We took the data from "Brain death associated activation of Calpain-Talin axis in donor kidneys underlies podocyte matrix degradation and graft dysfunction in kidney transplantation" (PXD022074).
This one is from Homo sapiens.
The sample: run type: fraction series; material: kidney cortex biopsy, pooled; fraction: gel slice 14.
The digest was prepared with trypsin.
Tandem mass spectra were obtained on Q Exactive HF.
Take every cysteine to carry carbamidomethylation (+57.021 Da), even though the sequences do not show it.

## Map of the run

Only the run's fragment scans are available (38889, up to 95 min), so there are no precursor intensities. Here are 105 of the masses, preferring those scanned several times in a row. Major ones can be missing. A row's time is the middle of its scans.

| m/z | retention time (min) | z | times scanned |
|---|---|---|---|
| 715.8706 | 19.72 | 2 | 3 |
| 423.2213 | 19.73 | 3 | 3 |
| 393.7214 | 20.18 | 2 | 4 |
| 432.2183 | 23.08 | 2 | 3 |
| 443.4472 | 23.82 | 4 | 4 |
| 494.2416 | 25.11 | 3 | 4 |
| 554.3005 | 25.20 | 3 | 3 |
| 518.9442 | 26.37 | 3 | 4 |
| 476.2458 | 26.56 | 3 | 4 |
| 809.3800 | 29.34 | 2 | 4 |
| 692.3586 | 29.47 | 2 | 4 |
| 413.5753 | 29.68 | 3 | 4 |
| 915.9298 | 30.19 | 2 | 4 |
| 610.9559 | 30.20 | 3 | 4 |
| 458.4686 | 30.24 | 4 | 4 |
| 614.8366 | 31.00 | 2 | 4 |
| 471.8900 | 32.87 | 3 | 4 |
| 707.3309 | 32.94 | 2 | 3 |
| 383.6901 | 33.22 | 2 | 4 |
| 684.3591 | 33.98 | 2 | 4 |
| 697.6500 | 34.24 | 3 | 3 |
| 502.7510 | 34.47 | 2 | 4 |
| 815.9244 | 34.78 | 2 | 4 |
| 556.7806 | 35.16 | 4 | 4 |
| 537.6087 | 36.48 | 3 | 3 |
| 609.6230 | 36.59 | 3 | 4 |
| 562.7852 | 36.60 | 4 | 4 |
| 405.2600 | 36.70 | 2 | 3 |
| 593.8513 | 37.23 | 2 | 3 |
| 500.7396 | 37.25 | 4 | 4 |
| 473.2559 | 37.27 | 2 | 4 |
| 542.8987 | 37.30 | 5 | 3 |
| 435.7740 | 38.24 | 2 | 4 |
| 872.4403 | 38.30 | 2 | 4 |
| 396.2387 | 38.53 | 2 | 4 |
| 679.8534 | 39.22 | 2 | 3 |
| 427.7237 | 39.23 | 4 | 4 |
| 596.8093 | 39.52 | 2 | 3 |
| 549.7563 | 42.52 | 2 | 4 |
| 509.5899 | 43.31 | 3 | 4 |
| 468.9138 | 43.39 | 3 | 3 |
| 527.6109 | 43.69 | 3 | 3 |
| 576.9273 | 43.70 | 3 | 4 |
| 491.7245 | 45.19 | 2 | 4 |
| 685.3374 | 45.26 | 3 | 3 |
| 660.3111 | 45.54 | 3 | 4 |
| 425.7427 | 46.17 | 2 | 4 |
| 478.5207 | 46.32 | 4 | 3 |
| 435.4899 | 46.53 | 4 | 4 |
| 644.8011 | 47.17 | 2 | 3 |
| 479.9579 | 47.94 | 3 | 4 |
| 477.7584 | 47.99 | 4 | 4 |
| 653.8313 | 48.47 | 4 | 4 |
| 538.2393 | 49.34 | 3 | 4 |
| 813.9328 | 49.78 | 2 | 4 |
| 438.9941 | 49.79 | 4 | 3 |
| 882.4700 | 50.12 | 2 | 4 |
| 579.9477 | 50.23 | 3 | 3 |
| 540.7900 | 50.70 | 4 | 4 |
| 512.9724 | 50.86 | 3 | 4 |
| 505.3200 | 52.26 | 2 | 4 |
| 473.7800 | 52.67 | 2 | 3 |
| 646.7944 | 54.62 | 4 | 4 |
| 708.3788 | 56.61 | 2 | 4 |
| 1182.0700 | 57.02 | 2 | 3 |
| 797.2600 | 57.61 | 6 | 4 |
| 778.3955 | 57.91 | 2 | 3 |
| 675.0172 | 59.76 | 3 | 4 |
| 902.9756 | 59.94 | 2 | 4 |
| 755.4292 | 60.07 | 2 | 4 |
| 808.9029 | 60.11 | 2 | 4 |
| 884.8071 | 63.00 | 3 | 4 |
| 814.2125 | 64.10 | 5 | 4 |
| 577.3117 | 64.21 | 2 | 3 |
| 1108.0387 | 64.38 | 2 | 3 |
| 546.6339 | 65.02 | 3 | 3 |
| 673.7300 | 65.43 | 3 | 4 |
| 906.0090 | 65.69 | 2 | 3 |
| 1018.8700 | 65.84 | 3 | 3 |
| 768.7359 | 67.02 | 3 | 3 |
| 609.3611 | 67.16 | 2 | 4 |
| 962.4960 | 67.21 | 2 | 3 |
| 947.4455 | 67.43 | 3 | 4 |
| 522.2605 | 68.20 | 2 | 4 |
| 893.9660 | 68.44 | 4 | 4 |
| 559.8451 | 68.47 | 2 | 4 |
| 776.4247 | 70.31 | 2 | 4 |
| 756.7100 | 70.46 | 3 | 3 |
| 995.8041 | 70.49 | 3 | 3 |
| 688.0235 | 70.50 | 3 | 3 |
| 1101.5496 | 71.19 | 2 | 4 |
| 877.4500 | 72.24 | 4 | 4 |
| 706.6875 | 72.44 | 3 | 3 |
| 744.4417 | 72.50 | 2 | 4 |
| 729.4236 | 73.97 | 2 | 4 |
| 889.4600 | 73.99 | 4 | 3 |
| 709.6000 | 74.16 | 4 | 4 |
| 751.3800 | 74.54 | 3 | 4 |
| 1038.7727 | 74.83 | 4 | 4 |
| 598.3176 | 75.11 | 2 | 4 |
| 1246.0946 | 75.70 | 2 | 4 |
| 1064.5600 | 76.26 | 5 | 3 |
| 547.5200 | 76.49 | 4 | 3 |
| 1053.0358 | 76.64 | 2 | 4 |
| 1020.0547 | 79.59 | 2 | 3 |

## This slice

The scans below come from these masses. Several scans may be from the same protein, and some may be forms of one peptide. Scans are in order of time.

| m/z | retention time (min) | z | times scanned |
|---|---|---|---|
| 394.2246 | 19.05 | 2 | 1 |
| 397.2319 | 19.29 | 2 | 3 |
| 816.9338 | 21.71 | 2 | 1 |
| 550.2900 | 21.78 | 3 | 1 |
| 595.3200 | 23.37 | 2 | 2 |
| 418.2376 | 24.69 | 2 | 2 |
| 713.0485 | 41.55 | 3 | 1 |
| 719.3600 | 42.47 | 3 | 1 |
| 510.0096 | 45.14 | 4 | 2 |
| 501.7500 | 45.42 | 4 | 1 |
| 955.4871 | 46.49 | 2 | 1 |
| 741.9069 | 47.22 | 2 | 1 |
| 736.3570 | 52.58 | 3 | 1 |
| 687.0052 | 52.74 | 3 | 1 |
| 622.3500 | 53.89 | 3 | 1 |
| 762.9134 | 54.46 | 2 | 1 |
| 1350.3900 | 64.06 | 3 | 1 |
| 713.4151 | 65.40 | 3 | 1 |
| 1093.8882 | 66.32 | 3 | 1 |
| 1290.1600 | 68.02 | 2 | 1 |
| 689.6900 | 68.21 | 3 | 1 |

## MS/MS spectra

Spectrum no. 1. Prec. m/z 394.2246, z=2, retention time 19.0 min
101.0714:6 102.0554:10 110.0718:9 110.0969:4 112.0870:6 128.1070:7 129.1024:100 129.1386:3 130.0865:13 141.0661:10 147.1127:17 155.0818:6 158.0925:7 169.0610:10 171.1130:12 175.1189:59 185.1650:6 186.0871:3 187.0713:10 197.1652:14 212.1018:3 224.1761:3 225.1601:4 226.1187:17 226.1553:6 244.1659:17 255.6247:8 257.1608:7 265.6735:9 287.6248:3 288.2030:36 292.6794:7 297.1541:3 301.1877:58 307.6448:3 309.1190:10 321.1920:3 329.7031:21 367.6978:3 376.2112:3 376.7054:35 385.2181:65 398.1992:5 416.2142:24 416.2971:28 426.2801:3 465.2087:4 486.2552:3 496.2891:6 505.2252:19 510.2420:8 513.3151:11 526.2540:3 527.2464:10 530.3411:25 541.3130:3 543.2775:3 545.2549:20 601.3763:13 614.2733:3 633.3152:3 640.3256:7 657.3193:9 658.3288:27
Match: EGANKLR (prob. 99%)
Source protein: Aldehyde dehydrogenase family 3 member A2 (ALDH3A2, P51648)
Fragment assignments: a1 (102.0554) | imm R-NH3 (112.0870) | y1-NH3 (158.0925) | b2-H2O (169.0610) | y1 (175.1189) | int(AN) (186.0871) | b2 (187.0713) | y4-NH3²⁺ (257.1608) | y4²⁺ (265.6735) | y2 (288.2030) | y5-NH3²⁺ (292.6794) | y6-NH3²⁺ (321.1920) | y6²⁺ (329.7031) | precursor-H2O²⁺ (385.2181) | y3 (416.2971) | y4-NH3 (513.3151) | y4 (530.3411) | y5 (601.3763)
Probably co-isolated: KLEDGPK (2+), giving y1 (147.1127) | y2 (244.1659) | y3 (301.1877) | y4 (416.2142) | b4 (486.2552) | b5 (543.2775) | y5 (545.2549) | b6 (640.3256)

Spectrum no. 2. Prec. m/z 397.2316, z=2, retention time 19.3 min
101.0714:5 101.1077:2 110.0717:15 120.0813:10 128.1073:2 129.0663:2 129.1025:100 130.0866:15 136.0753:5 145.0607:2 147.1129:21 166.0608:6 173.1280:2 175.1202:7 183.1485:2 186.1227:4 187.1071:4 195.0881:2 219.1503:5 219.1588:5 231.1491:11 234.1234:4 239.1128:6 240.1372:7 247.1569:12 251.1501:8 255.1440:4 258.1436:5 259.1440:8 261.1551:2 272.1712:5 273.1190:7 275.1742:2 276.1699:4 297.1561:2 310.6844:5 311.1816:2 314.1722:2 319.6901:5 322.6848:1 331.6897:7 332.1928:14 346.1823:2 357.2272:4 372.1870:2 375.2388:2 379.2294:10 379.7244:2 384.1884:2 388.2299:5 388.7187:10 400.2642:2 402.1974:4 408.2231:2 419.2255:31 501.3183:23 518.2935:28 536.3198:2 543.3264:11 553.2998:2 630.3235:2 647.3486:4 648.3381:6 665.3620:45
Match: KFVSGQK (prob. 99%)
Source protein: Cytochrome b-c1 complex subunit 2, mitochondrial (UQCRC2, P22695)
Fragment assignments: imm Q (101.0714) | a1 (101.1077) | imm F (120.0813) | y1-H2O (129.1025) | y1-NH3 (130.0866) | int(SG) (145.0607) | y1 (147.1129) | int(VS) (187.1071) | y2-NH3 (258.1436) | b2-NH3 (259.1440) | int(SGQ) (273.1190) | y2 (275.1742) | b2 (276.1699) | y3 (332.1928) | b3-H2O (357.2272) | int(VSGQ) (372.1870) | b3 (375.2388) | precursor-H2O²⁺ (388.2299) | precursor-NH3²⁺ (388.7187) | y4-NH3 (402.1974) | y4 (419.2255) | y5 (518.2935) | b6-NH3 (630.3235) | b6 (647.3486) | y6-NH3 (648.3381) | y6 (665.3620)

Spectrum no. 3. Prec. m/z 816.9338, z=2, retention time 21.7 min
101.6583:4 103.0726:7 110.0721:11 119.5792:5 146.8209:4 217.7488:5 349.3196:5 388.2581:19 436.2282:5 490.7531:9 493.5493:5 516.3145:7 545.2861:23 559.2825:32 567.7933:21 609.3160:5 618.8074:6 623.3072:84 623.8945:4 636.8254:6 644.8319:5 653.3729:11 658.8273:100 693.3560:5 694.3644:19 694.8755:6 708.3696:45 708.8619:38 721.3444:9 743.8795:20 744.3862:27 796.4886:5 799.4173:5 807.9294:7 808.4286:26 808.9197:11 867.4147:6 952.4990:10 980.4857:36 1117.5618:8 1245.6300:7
Match: (+26.02)-RGSNTTSHLHQAVAK (prob. 40%)
Source protein: Cytochrome b-c1 complex subunit 2, mitochondrial (UQCRC2, P22695), if the peptide is right
Fragment assignments: imm H (110.0721) | y4 (388.2581) | b9²⁺ (490.7531) | y5 (516.3145) | b10²⁺ (559.2825) | b11²⁺ (623.3072) | y12-H2O²⁺ (644.8319) | y6 (653.3729) | b12²⁺ (658.8273) | b13²⁺ (708.3696) | b14²⁺ (743.8795) | b14²⁺ iso1 (744.3862) | precursor-H2O²⁺ (807.9294) | precursor-NH3²⁺ (808.4286) | b8 (867.4147) | a9 (952.4990) | b9 (980.4857) | b10 (1117.5618) | b11 (1245.6300)

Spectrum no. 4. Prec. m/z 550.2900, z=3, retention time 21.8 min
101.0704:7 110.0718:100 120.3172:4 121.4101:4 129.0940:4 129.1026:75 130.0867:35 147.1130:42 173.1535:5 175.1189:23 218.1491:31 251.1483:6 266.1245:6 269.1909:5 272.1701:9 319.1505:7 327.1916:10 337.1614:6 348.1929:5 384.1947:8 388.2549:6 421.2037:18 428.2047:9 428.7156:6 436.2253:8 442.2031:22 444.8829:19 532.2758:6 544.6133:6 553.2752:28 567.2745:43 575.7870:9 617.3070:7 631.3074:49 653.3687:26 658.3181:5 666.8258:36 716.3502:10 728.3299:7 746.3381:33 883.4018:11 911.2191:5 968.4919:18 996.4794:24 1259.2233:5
Match: (+42.01)-RGSNTTSHLHQAVAK (prob. 55%)
Source protein: Cytochrome b-c1 complex subunit 2, mitochondrial (UQCRC2, P22695), if the peptide is right
Fragment assignments: imm Q (101.0704) | imm H (110.0718) | y1-H2O (129.1026) | y1-NH3 (130.0867) | y1 (147.1130) | y2 (218.1491) | int(HL) (251.1483) | int(HQ) (266.1245) | y6²⁺ (327.1916) | int(HQA) (337.1614) | y4 (388.2549) | b8²⁺ (442.2031) | precursor-NH3³⁺ (544.6133) | b10²⁺ (567.2745) | b11²⁺ (631.3074) | y6 (653.3687) | b12-NH3²⁺ (658.3181) | b12²⁺ (666.8258) | b13²⁺ (716.3502) | b7-H2O (728.3299) | b7 (746.3381) | b8 (883.4018) | a9 (968.4919) | b9 (996.4794)

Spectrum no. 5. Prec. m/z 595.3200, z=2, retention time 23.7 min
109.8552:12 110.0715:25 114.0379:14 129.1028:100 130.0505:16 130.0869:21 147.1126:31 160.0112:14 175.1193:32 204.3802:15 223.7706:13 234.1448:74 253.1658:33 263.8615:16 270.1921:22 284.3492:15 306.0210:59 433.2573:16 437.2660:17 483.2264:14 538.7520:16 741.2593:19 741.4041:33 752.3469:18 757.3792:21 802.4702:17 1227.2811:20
Match: LRYPPNSQSK (prob. 99%)
Source protein: Aldehyde dehydrogenase family 3 member A2 (ALDH3A2, P51648)
Fragment assignments: y1-H2O (129.1028) | y1-NH3 (130.0869) | y1 (147.1126) | y2 (234.1448) | b2-NH3 (253.1658) | b2 (270.1921) | b3 (433.2573) | b6 (741.4041) | y7 (757.3792)

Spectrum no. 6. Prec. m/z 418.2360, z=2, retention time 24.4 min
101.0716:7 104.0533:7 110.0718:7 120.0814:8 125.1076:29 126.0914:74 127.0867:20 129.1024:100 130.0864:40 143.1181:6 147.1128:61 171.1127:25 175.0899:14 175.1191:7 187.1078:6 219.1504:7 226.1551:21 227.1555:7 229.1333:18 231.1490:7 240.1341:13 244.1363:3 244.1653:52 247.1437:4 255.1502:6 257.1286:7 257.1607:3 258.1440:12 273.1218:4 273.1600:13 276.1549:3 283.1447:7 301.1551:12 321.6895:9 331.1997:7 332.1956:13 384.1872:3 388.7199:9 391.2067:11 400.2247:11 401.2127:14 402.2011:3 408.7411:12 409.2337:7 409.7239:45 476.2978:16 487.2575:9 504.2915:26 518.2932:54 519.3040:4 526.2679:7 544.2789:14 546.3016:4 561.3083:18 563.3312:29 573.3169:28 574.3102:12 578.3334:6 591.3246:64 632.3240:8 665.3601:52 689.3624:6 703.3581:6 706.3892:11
Against scan 2, the neutral mass is about 42.01 Da heavier. The peaks in common include that scan's y1, y3, y5 and y6. Shifted by that mass: scan 2's b6 to 689.3624.
Match: (+42.01)-KFVSGQK (prob. 90%)
Source protein: Cytochrome b-c1 complex subunit 2, mitochondrial (UQCRC2, P22695)
Fragment assignments: imm Q (101.0716) | imm F (120.0814) | y1-H2O (129.1024) | y1-NH3 (130.0864) | a1 (143.1181) | y1 (147.1128) | b1 (171.1127) | y2-H2O (257.1607) | y2-NH3 (258.1440) | int(SGQ) (273.1218) | b2-NH3 (301.1551) | y3 (332.1956) | b3-NH3 (400.2247) | y4-H2O (401.2127) | y4-NH3 (402.2011) | precursor-H2O²⁺ (409.2337) | precursor-NH3²⁺ (409.7239) | b4-NH3 (487.2575) | y5 (518.2932) | b5-NH3 (544.2789) | b5 (561.3083) | y6 (665.3601) | b6 (689.3624)

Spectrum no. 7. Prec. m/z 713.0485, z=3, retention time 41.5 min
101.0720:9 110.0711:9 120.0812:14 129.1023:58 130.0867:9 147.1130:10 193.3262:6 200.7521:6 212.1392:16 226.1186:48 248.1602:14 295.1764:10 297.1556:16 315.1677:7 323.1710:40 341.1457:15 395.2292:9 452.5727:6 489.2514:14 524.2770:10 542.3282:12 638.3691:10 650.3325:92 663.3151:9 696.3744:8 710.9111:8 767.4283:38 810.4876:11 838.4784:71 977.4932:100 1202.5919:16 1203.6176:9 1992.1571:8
Match: VKATAAPAGAPPQPQDLEFTK (prob. 90%)
Source protein: Cytochrome b-c1 complex subunit 2, mitochondrial (UQCRC2, P22695)
Fragment assignments: imm Q (101.0720) | imm F (120.0812) | y1-H2O (129.1023) | y1-NH3 (130.0867) | y1 (147.1130) | int(PQ) (226.1186) | y2 (248.1602) | int(APAG) (297.1556) | int(ATAA) (315.1677) | int(PPQ) (323.1710) | int(PQD) (341.1457) | y3 (395.2292) | y8²⁺ (489.2514) | y4 (524.2770) | b6 (542.3282) | y11²⁺ (650.3325) | a10 (810.4876) | b10 (838.4784) | y8 (977.4932) | y10 (1202.5919)

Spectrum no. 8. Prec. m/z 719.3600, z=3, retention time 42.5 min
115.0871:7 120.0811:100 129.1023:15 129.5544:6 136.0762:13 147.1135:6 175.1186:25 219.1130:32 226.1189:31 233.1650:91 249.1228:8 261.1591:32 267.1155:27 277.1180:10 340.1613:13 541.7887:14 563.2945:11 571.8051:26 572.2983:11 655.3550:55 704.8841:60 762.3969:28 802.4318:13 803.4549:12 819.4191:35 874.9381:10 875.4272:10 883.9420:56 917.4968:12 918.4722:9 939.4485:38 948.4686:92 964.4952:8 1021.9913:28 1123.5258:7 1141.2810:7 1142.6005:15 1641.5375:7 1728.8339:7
Match: LFEENDVNLTHIESRPSR (prob. 99%)
Source protein: Phenylalanine-4-hydroxylase (PAH, P00439)
Fragment assignments: imm F (120.0811) | y1 (175.1186) | a2 (233.1650) | int(FE-CO) (249.1228) | b2 (261.1591) | int(FE) (277.1180) | y9²⁺ (541.7887) | y11²⁺ (655.3550) | y12²⁺ (704.8841) | y13²⁺ (762.3969) | y14²⁺ (819.4191) | y15-H2O²⁺ (874.9381) | y15-NH3²⁺ (875.4272) | y15²⁺ (883.9420) | b16-NH3²⁺ (939.4485) | y16²⁺ (948.4686) | y8-NH3 (964.4952) | y17²⁺ (1021.9913)

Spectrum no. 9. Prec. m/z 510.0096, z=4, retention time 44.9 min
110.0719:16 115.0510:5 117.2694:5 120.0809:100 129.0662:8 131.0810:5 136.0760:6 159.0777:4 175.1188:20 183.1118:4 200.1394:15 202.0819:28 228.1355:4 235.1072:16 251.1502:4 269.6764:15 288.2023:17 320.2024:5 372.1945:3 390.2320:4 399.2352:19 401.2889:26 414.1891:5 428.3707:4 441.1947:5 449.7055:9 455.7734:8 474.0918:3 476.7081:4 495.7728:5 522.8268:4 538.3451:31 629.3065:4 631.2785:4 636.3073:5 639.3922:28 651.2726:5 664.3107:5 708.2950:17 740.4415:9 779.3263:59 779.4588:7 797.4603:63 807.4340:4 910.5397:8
Match: AGSRYEDFSNLGTTHLLR (prob. 99%)
Source protein: Cytochrome b-c1 complex subunit 2, mitochondrial (UQCRC2, P22695)
Fragment assignments: imm H (110.0719) | imm F (120.0809) | b2 (129.0662) | int(GT-CO) (131.0810) | imm Y (136.0760) | int(GT) (159.0777) | y1 (175.1188) | int(NL-CO) (200.1394) | int(SN) (202.0819) | int(NL) (228.1355) | int(FS) (235.1072) | int(HL) (251.1502) | y4²⁺ (269.6764) | y2 (288.2023) | y5²⁺ (320.2024) | b4 (372.1945) | y7-H2O²⁺ (390.2320) | y7²⁺ (399.2352) | y3 (401.2889) | y8²⁺ (455.7734) | y4 (538.3451) | a6 (636.3073) | y5 (639.3922) | b6 (664.3107) | y6 (740.4415) | b7 (779.3263) | y7-H2O (779.4588) | y7 (797.4603) | y8 (910.5397)

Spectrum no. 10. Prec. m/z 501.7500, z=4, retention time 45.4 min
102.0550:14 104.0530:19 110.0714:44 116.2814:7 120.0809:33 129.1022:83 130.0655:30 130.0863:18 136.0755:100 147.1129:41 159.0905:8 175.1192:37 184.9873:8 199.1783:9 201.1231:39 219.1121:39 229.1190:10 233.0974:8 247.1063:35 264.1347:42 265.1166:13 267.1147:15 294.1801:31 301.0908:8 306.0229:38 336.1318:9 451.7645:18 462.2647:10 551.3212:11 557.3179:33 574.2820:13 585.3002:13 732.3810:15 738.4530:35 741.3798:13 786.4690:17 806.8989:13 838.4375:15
Match: VEYMEEEKKTWGTVFK (prob. 90%)
Source protein: Phenylalanine-4-hydroxylase (PAH, P00439)
Fragment assignments: imm E (102.0550) | imm M (104.0530) | imm F (120.0809) | y1-H2O (129.1022) | y1-NH3 (130.0863) | imm Y (136.0755) | y1 (147.1129) | imm W (159.0905) | a2 (201.1231) | b2 (229.1190) | y2 (294.1801) | y5 (551.3212) | y12-H2O²⁺ (732.3810) | y12²⁺ (741.3798) | y13²⁺ (806.8989) | y7 (838.4375)

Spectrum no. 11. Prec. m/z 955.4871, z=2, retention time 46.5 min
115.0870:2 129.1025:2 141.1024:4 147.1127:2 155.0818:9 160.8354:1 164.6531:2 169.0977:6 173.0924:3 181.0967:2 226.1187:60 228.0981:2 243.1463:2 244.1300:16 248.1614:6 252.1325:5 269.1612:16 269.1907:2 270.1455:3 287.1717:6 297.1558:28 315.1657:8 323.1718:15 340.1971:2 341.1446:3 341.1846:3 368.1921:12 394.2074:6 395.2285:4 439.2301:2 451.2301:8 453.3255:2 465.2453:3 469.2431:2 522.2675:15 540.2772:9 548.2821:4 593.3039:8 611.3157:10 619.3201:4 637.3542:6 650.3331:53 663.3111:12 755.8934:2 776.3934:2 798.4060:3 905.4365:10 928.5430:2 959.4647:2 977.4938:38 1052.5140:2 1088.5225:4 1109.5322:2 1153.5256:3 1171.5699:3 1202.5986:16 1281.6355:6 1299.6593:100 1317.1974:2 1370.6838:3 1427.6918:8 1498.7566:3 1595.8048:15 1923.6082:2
Compared with scan 7, this peptide measures about 227.16 Da lighter. The peaks in common include scan 7's y1, y2, y3, y8, y10 and y11²⁺. Shifted by that mass: scan 7's b6 to 315.1657 (b4 here), b10 to 611.3157 (b8 here).
Match: ATAAPAGAPPQPQDLEFTK (prob. 99%)
Source protein: Cytochrome b-c1 complex subunit 2, mitochondrial (UQCRC2, P22695)
Fragment assignments: y1-H2O (129.1025) | int(AP-CO) (141.1024) | y1 (147.1127) | b2-H2O (155.0818) | int(AP) (169.0977) | b2 (173.0924) | b3-H2O (226.1187) | b3 (244.1300) | y2 (248.1614) | a4 (287.1717) | b4-H2O (297.1558) | b4 (315.1657) | int(PPQ) (323.1718) | int(PQD) (341.1446) | int(TAAP) (341.1846) | b5-H2O (394.2074) | y3 (395.2285) | int(PQPQ) (451.2301) | b6-H2O (465.2453) | b7-H2O (522.2675) | b7 (540.2772) | int(PPQPQ) (548.2821) | b8-H2O (593.3039) | b8 (611.3157) | y5 (637.3542) | y11²⁺ (650.3331) | int(PPQPQD) (663.3111) | y15²⁺ (798.4060) | y8 (977.4938) | y9-NH3 (1088.5225) | y10 (1202.5986) | y11-H2O (1281.6355) | y11 (1299.6593) | y12 (1370.6838) | y14 (1498.7566) | y15 (1595.8048)

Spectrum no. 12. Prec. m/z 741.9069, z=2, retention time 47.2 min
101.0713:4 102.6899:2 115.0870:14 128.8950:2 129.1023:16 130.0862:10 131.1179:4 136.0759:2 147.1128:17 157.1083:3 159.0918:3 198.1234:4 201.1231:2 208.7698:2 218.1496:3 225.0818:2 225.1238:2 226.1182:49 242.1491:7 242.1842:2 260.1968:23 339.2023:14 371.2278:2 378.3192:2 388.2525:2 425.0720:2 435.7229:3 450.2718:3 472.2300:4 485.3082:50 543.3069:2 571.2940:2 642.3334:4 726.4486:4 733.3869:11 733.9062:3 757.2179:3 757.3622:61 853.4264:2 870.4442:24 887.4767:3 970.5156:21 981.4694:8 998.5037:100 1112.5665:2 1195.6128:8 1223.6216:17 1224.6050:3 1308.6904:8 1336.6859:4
Match: RWEVADLQPQLK (prob. 99%)
Source protein: Cytochrome b-c1 complex subunit 2, mitochondrial (UQCRC2, P22695)
Fragment assignments: imm Q (101.0713) | y1-H2O (129.1023) | y1-NH3 (130.0862) | y1 (147.1128) | imm W (159.0918) | int(QP-CO) (198.1234) | int(QP) (226.1182) | int(LQ) (242.1491) | y2-H2O (242.1842) | y2 (260.1968) | int(LQP) (339.2023) | y3-NH3 (371.2278) | y3 (388.2525) | b7²⁺ (435.7229) | b3 (472.2300) | y4 (485.3082) | b4 (571.2940) | b5 (642.3334) | y6 (726.4486) | precursor-NH3²⁺ (733.3869) | b6 (757.3622) | b7-NH3 (853.4264) | b7 (870.4442) | b8-NH3 (981.4694) | b8 (998.5037) | a10 (1195.6128) | b10 (1223.6216) | y11-H2O (1308.6904) | b11 (1336.6859)

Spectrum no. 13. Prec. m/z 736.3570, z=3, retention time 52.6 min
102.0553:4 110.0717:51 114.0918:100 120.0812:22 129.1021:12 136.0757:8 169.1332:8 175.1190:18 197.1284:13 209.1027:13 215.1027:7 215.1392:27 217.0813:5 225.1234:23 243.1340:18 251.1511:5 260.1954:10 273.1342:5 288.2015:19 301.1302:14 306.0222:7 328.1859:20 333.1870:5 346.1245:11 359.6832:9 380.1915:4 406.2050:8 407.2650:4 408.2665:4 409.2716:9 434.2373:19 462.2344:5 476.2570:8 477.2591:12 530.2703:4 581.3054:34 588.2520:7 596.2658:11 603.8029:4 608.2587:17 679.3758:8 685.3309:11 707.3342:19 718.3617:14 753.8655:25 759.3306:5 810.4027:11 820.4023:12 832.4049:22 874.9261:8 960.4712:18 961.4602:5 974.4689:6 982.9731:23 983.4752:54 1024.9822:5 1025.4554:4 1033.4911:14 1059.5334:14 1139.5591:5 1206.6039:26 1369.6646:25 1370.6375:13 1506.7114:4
Match: (+42.01)-VTSEELHYFVQNHFTSAR (prob. 85%)
Source protein: Cytochrome b-c1 complex subunit 2, mitochondrial (UQCRC2, P22695)
Fragment assignments: imm E (102.0553) | imm H (110.0717) | a1 (114.0918) | imm F (120.0812) | imm Y (136.0757) | y1 (175.1190) | a2 (215.1392) | int(SE) (217.0813) | b2-H2O (225.1234) | b2 (243.1340) | int(LH) (251.1511) | int(HY-CO) (273.1342) | int(HY) (301.1302) | y3 (333.1870) | int(SEE) (346.1245) | y6²⁺ (359.6832) | int(ELH) (380.1915) | y4 (434.2373) | y9²⁺ (530.2703) | y5 (581.3054) | b5 (588.2520) | y10²⁺ (603.8029) | y11²⁺ (685.3309) | y6 (718.3617) | y12²⁺ (753.8655) | y13²⁺ (810.4027) | y7 (832.4049) | y14²⁺ (874.9261) | y8 (960.4712) | y16²⁺ (982.9731) | y16²⁺ iso1 (983.4752) | y17-NH3²⁺ (1024.9822) | y17²⁺ (1033.4911) | y9 (1059.5334) | y10 (1206.6039) | y11 (1369.6646) | y12 (1506.7114)

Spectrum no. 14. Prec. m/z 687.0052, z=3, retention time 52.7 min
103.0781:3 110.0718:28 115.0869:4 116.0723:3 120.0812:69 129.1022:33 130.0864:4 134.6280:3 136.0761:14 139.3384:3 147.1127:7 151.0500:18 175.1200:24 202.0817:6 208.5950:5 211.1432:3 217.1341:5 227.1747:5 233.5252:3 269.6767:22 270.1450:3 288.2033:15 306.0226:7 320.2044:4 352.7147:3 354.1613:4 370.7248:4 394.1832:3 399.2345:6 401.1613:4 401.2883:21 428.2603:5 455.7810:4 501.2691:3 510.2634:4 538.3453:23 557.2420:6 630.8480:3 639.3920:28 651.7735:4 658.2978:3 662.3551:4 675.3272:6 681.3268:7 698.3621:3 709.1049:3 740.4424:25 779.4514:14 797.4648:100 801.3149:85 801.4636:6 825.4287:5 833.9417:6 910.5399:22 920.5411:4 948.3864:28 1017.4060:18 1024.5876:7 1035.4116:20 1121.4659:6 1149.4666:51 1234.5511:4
Match: no reliable match

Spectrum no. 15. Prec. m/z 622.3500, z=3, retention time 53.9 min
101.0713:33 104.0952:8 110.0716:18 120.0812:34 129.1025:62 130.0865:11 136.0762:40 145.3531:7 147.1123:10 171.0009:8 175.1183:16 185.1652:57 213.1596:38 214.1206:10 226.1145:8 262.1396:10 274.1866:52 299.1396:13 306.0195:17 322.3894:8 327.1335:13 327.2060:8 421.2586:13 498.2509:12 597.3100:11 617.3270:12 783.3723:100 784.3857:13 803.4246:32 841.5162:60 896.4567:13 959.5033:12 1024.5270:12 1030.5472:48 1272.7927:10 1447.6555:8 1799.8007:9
Match: (+26.02)-RWEVADLQPQLKIDK (prob. 60%)
Source protein: Cytochrome b-c1 complex subunit 2, mitochondrial (UQCRC2, P22695), if the peptide is right
Fragment assignments: imm Q (101.0713) | y1-H2O (129.1025) | y1-NH3 (130.0865) | y1 (147.1123) | y2 (262.1396) | y7²⁺ (421.2586) | b3 (498.2509) | b4 (597.3100) | b6 (783.3723) | y7 (841.5162) | b7 (896.4567) | b8 (1024.5270)

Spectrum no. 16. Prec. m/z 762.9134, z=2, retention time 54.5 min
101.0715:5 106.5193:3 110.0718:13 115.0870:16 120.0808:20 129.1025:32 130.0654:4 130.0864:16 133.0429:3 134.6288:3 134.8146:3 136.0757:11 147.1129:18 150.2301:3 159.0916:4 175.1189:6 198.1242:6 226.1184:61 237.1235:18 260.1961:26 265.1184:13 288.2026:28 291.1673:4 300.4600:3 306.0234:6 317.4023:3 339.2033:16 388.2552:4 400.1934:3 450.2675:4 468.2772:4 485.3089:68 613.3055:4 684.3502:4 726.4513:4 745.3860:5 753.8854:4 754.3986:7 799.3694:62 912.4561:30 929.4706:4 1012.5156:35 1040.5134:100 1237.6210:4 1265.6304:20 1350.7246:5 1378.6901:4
Against scan 12, the neutral mass is about 42.01 Da heavier. Recurring here: that scan's y1, y2, y3, y4 and y6. Shifted by that mass: that scan's b4 to 613.3055, b5 to 684.3502, b6 to 799.3694, b7 to 912.4561, b8 to 1040.5134.
Match: (+42.01)-RWEVADLQPQLK (prob. 55%)
Source protein: Cytochrome b-c1 complex subunit 2, mitochondrial (UQCRC2, P22695), if the peptide is right
Fragment assignments: imm Q (101.0715) | y1-H2O (129.1025) | y1-NH3 (130.0864) | y1 (147.1129) | imm W (159.0916) | int(QP-CO) (198.1242) | int(QP) (226.1184) | y2 (260.1961) | int(LQP) (339.2033) | y3 (388.2552) | b6²⁺ (400.1934) | y4-NH3 (468.2772) | y4 (485.3089) | b4 (613.3055) | b5 (684.3502) | y6 (726.4513) | precursor-NH3²⁺ (754.3986) | b6 (799.3694) | b7 (912.4561) | a8 (1012.5156) | b8 (1040.5134) | b10 (1265.6304) | a11 (1350.7246) | b11 (1378.6901)

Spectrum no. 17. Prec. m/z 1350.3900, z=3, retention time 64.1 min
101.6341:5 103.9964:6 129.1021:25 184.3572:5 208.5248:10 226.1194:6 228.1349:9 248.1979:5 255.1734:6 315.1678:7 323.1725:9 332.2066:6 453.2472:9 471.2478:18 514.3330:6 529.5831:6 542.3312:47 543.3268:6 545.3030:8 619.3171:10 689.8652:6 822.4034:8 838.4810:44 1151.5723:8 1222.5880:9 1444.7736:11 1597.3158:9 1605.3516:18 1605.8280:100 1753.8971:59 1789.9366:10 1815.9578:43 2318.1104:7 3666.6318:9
Match: VKATAAPAGAPPQPQ(+0.98)DLEFTKLPNGLVIASLENYSPVSR as its M+1 isotope (prob. 30%); alternatively VKATAAPAGAPPQPQDLEFTKLPNGLVIASLENYSPVSR as its M+2 isotope (prob. 20%); alternatively VKATAAPAGAPPQ(+0.98)PQDLEFTKLPNGLVIASLENYSPVSR as its M+1 isotope (prob. 10%)
Source protein: Cytochrome b-c1 complex subunit 2, mitochondrial (UQCRC2, P22695), if the peptide is right
Fragment assignments (best match): int(PQ) (226.1194) | int(ATAA) (315.1678) | int(PPQ) (323.1725) | a6 (514.3330) | b6 (542.3312) | y5 (545.3030) | y7 (822.4034) | b10 (838.4810) | y10 (1151.5723) | y11 (1222.5880) | y26²⁺ (1444.7736) | y29-NH3²⁺ (1597.3158) | b32-NH3²⁺ (1605.3516) | y29²⁺ (1605.8280) | y33²⁺ (1753.8971) | y17 (1815.9578)

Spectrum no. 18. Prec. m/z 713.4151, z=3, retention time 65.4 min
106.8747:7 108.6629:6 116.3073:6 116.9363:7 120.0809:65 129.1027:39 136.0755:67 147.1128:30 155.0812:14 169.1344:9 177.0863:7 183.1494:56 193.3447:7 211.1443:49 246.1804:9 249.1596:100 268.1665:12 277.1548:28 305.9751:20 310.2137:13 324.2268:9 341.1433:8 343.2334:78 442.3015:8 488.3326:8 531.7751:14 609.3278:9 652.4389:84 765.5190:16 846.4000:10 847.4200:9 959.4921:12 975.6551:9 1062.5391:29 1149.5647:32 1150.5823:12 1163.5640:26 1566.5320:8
Match: TKVMQEEIFGPILPIVPVK (prob. 99%)
Source protein: Aldehyde dehydrogenase family 3 member A2 (ALDH3A2, P51648)
Fragment assignments: imm F (120.0809) | y1-H2O (129.1027) | y1 (147.1128) | y2 (246.1804) | int(GPI) (268.1665) | int(PIV) (310.2137) | int(PIL) (324.2268) | y3 (343.2334) | y4 (442.3015) | y9²⁺ (488.3326) | y6 (652.4389) | y7 (765.5190) | b7 (846.4000) | b8 (959.4921) | y9 (975.6551) | b10 (1163.5640)

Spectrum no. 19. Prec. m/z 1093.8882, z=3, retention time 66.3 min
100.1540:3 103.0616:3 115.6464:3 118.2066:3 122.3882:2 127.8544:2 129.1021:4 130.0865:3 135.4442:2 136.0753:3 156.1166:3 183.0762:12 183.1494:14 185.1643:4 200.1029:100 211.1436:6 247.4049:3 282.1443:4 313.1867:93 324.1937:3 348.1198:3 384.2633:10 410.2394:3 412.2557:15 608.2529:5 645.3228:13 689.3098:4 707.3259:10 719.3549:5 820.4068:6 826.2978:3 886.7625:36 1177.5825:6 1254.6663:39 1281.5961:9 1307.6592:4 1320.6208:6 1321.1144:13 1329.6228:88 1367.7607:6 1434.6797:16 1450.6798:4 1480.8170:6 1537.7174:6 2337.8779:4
Match: AQLVPLPPSTYVEFTVSGTDCVAKEATEAAK (prob. 90%)
Source protein: Alpha-2-HS-glycoprotein (AHSG, P02765)
Fragment assignments: y1-H2O (129.1021) | y1-NH3 (130.0865) | imm Y (136.0753) | b2-NH3 (183.0762) | int(PL-CO) (183.1494) | b2 (200.1029) | int(PL) (211.1436) | int(PPS) (282.1443) | b3 (313.1867) | b4 (412.2557) | int(PPSTYV) (645.3228) | y7 (719.3549) | y11 (1177.5825) | y25-H2O²⁺ (1320.6208) | y25-NH3²⁺ (1321.1144) | y25²⁺ (1329.6228) | y27²⁺ (1434.6797) | y14 (1450.6798) | y15 (1537.7174)

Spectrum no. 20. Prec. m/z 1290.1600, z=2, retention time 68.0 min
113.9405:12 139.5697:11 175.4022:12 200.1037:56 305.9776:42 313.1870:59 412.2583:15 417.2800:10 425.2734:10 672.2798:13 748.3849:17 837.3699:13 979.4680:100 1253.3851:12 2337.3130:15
Relative to scan 19, the neutral mass is about 700.34 Da lighter. Recurring here: that scan's b2, b3 and b4. Shifted by that mass, divided by the ion's charge: that scan's y15 to 837.3699 (y8 here), y25²⁺ to 979.4680 (y18²⁺ here).
Match: AQLVPLPPSTYVEFTVSGTDCVAK (prob. 60%)
Source protein: Alpha-2-HS-glycoprotein (AHSG, P02765), if the peptide is right
Fragment assignments: b2 (200.1037) | b3 (313.1870) | b4 (412.2583) | y8 (837.3699) | y18²⁺ (979.4680)

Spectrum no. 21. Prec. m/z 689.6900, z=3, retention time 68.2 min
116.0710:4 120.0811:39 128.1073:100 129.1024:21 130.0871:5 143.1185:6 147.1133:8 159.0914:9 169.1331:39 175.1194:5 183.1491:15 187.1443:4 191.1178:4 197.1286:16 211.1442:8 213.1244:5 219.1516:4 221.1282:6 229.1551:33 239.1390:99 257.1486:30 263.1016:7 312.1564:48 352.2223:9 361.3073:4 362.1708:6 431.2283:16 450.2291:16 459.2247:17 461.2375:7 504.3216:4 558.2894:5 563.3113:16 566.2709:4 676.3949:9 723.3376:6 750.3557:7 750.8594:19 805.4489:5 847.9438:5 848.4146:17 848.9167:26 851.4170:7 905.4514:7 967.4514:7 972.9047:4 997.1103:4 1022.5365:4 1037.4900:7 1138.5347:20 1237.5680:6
Match: SGDLLMRDNLFEIITSSR (prob. 90%)
Source protein: Pleckstrin homology domain-containing family A member 2 (PLEKHA2, Q9HB19)
Fragment assignments: imm F (120.0811) | y1 (175.1194) | y4 (450.2291) | y5 (563.3113) | y6 (676.3949) | y7 (805.4489) | y14²⁺ (847.9438) | b15-NH3²⁺ (851.4170)

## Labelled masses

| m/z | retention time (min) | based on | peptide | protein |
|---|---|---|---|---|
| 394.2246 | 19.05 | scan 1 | EGANKLR | ALDH3A2 |
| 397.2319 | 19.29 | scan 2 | KFVSGQK | UQCRC2 |
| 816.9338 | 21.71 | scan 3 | (+26.02)-RGSNTTSHLHQAVAK (only a guess) | UQCRC2, if the peptide is right |
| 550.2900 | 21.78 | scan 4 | (+42.01)-RGSNTTSHLHQAVAK (uncertain) | UQCRC2, if the peptide is right |
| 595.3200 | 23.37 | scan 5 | LRYPPNSQSK | ALDH3A2 |
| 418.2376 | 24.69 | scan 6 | (+42.01)-KFVSGQK | UQCRC2 |
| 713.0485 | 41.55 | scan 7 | VKATAAPAGAPPQPQDLEFTK | UQCRC2 |
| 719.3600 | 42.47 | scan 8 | LFEENDVNLTHIESRPSR | PAH |
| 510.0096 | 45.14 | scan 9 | AGSRYEDFSNLGTTHLLR | UQCRC2 |
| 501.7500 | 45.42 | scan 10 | VEYMEEEKKTWGTVFK | PAH |
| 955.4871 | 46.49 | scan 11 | ATAAPAGAPPQPQDLEFTK | UQCRC2 |
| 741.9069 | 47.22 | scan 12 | RWEVADLQPQLK | UQCRC2 |
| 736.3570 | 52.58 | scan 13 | (+42.01)-VTSEELHYFVQNHFTSAR | UQCRC2 |
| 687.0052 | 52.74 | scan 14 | unlabelled | - |
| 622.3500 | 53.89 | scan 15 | (+26.02)-RWEVADLQPQLKIDK (uncertain) | UQCRC2, if the peptide is right |
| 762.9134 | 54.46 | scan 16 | (+42.01)-RWEVADLQPQLK (uncertain) | UQCRC2, if the peptide is right |
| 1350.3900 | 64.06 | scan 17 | VKATAAPAGAPPQPQ(+0.98)DLEFTKLPNGLVIASLENYSPVSR as its M+1 isotope (only a guess) | UQCRC2, if the peptide is right |
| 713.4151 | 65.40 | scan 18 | TKVMQEEIFGPILPIVPVK | ALDH3A2 |
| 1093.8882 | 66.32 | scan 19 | AQLVPLPPSTYVEFTVSGTDCVAKEATEAAK | AHSG |
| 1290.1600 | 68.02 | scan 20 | AQLVPLPPSTYVEFTVSGTDCVAK (uncertain) | AHSG, if the peptide is right |
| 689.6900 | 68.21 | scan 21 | SGDLLMRDNLFEIITSSR | PLEKHA2 |

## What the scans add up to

- Scans 1, 5 and 18: 3 peptides of Aldehyde dehydrogenase family 3 member A2 (ALDH3A2, P51648). These scans cover residues 325-343 and 433-447 of its 485 residues.
- Scans 2, 6, 7, 9, 11, 12 and 13: 6 peptides of Cytochrome b-c1 complex subunit 2, mitochondrial (UQCRC2, P22695). These scans cover residues 22-42, 67-84, 148-159, 200-217 and 430-436 of its 453 residues. Scans 3, 4, 15, 16 and 17 may belong here too.
- Scans 8 and 10: 2 peptides of Phenylalanine-4-hydroxylase (PAH, P00439). These scans cover residues 54-71 and 177-192 of its 452 residues.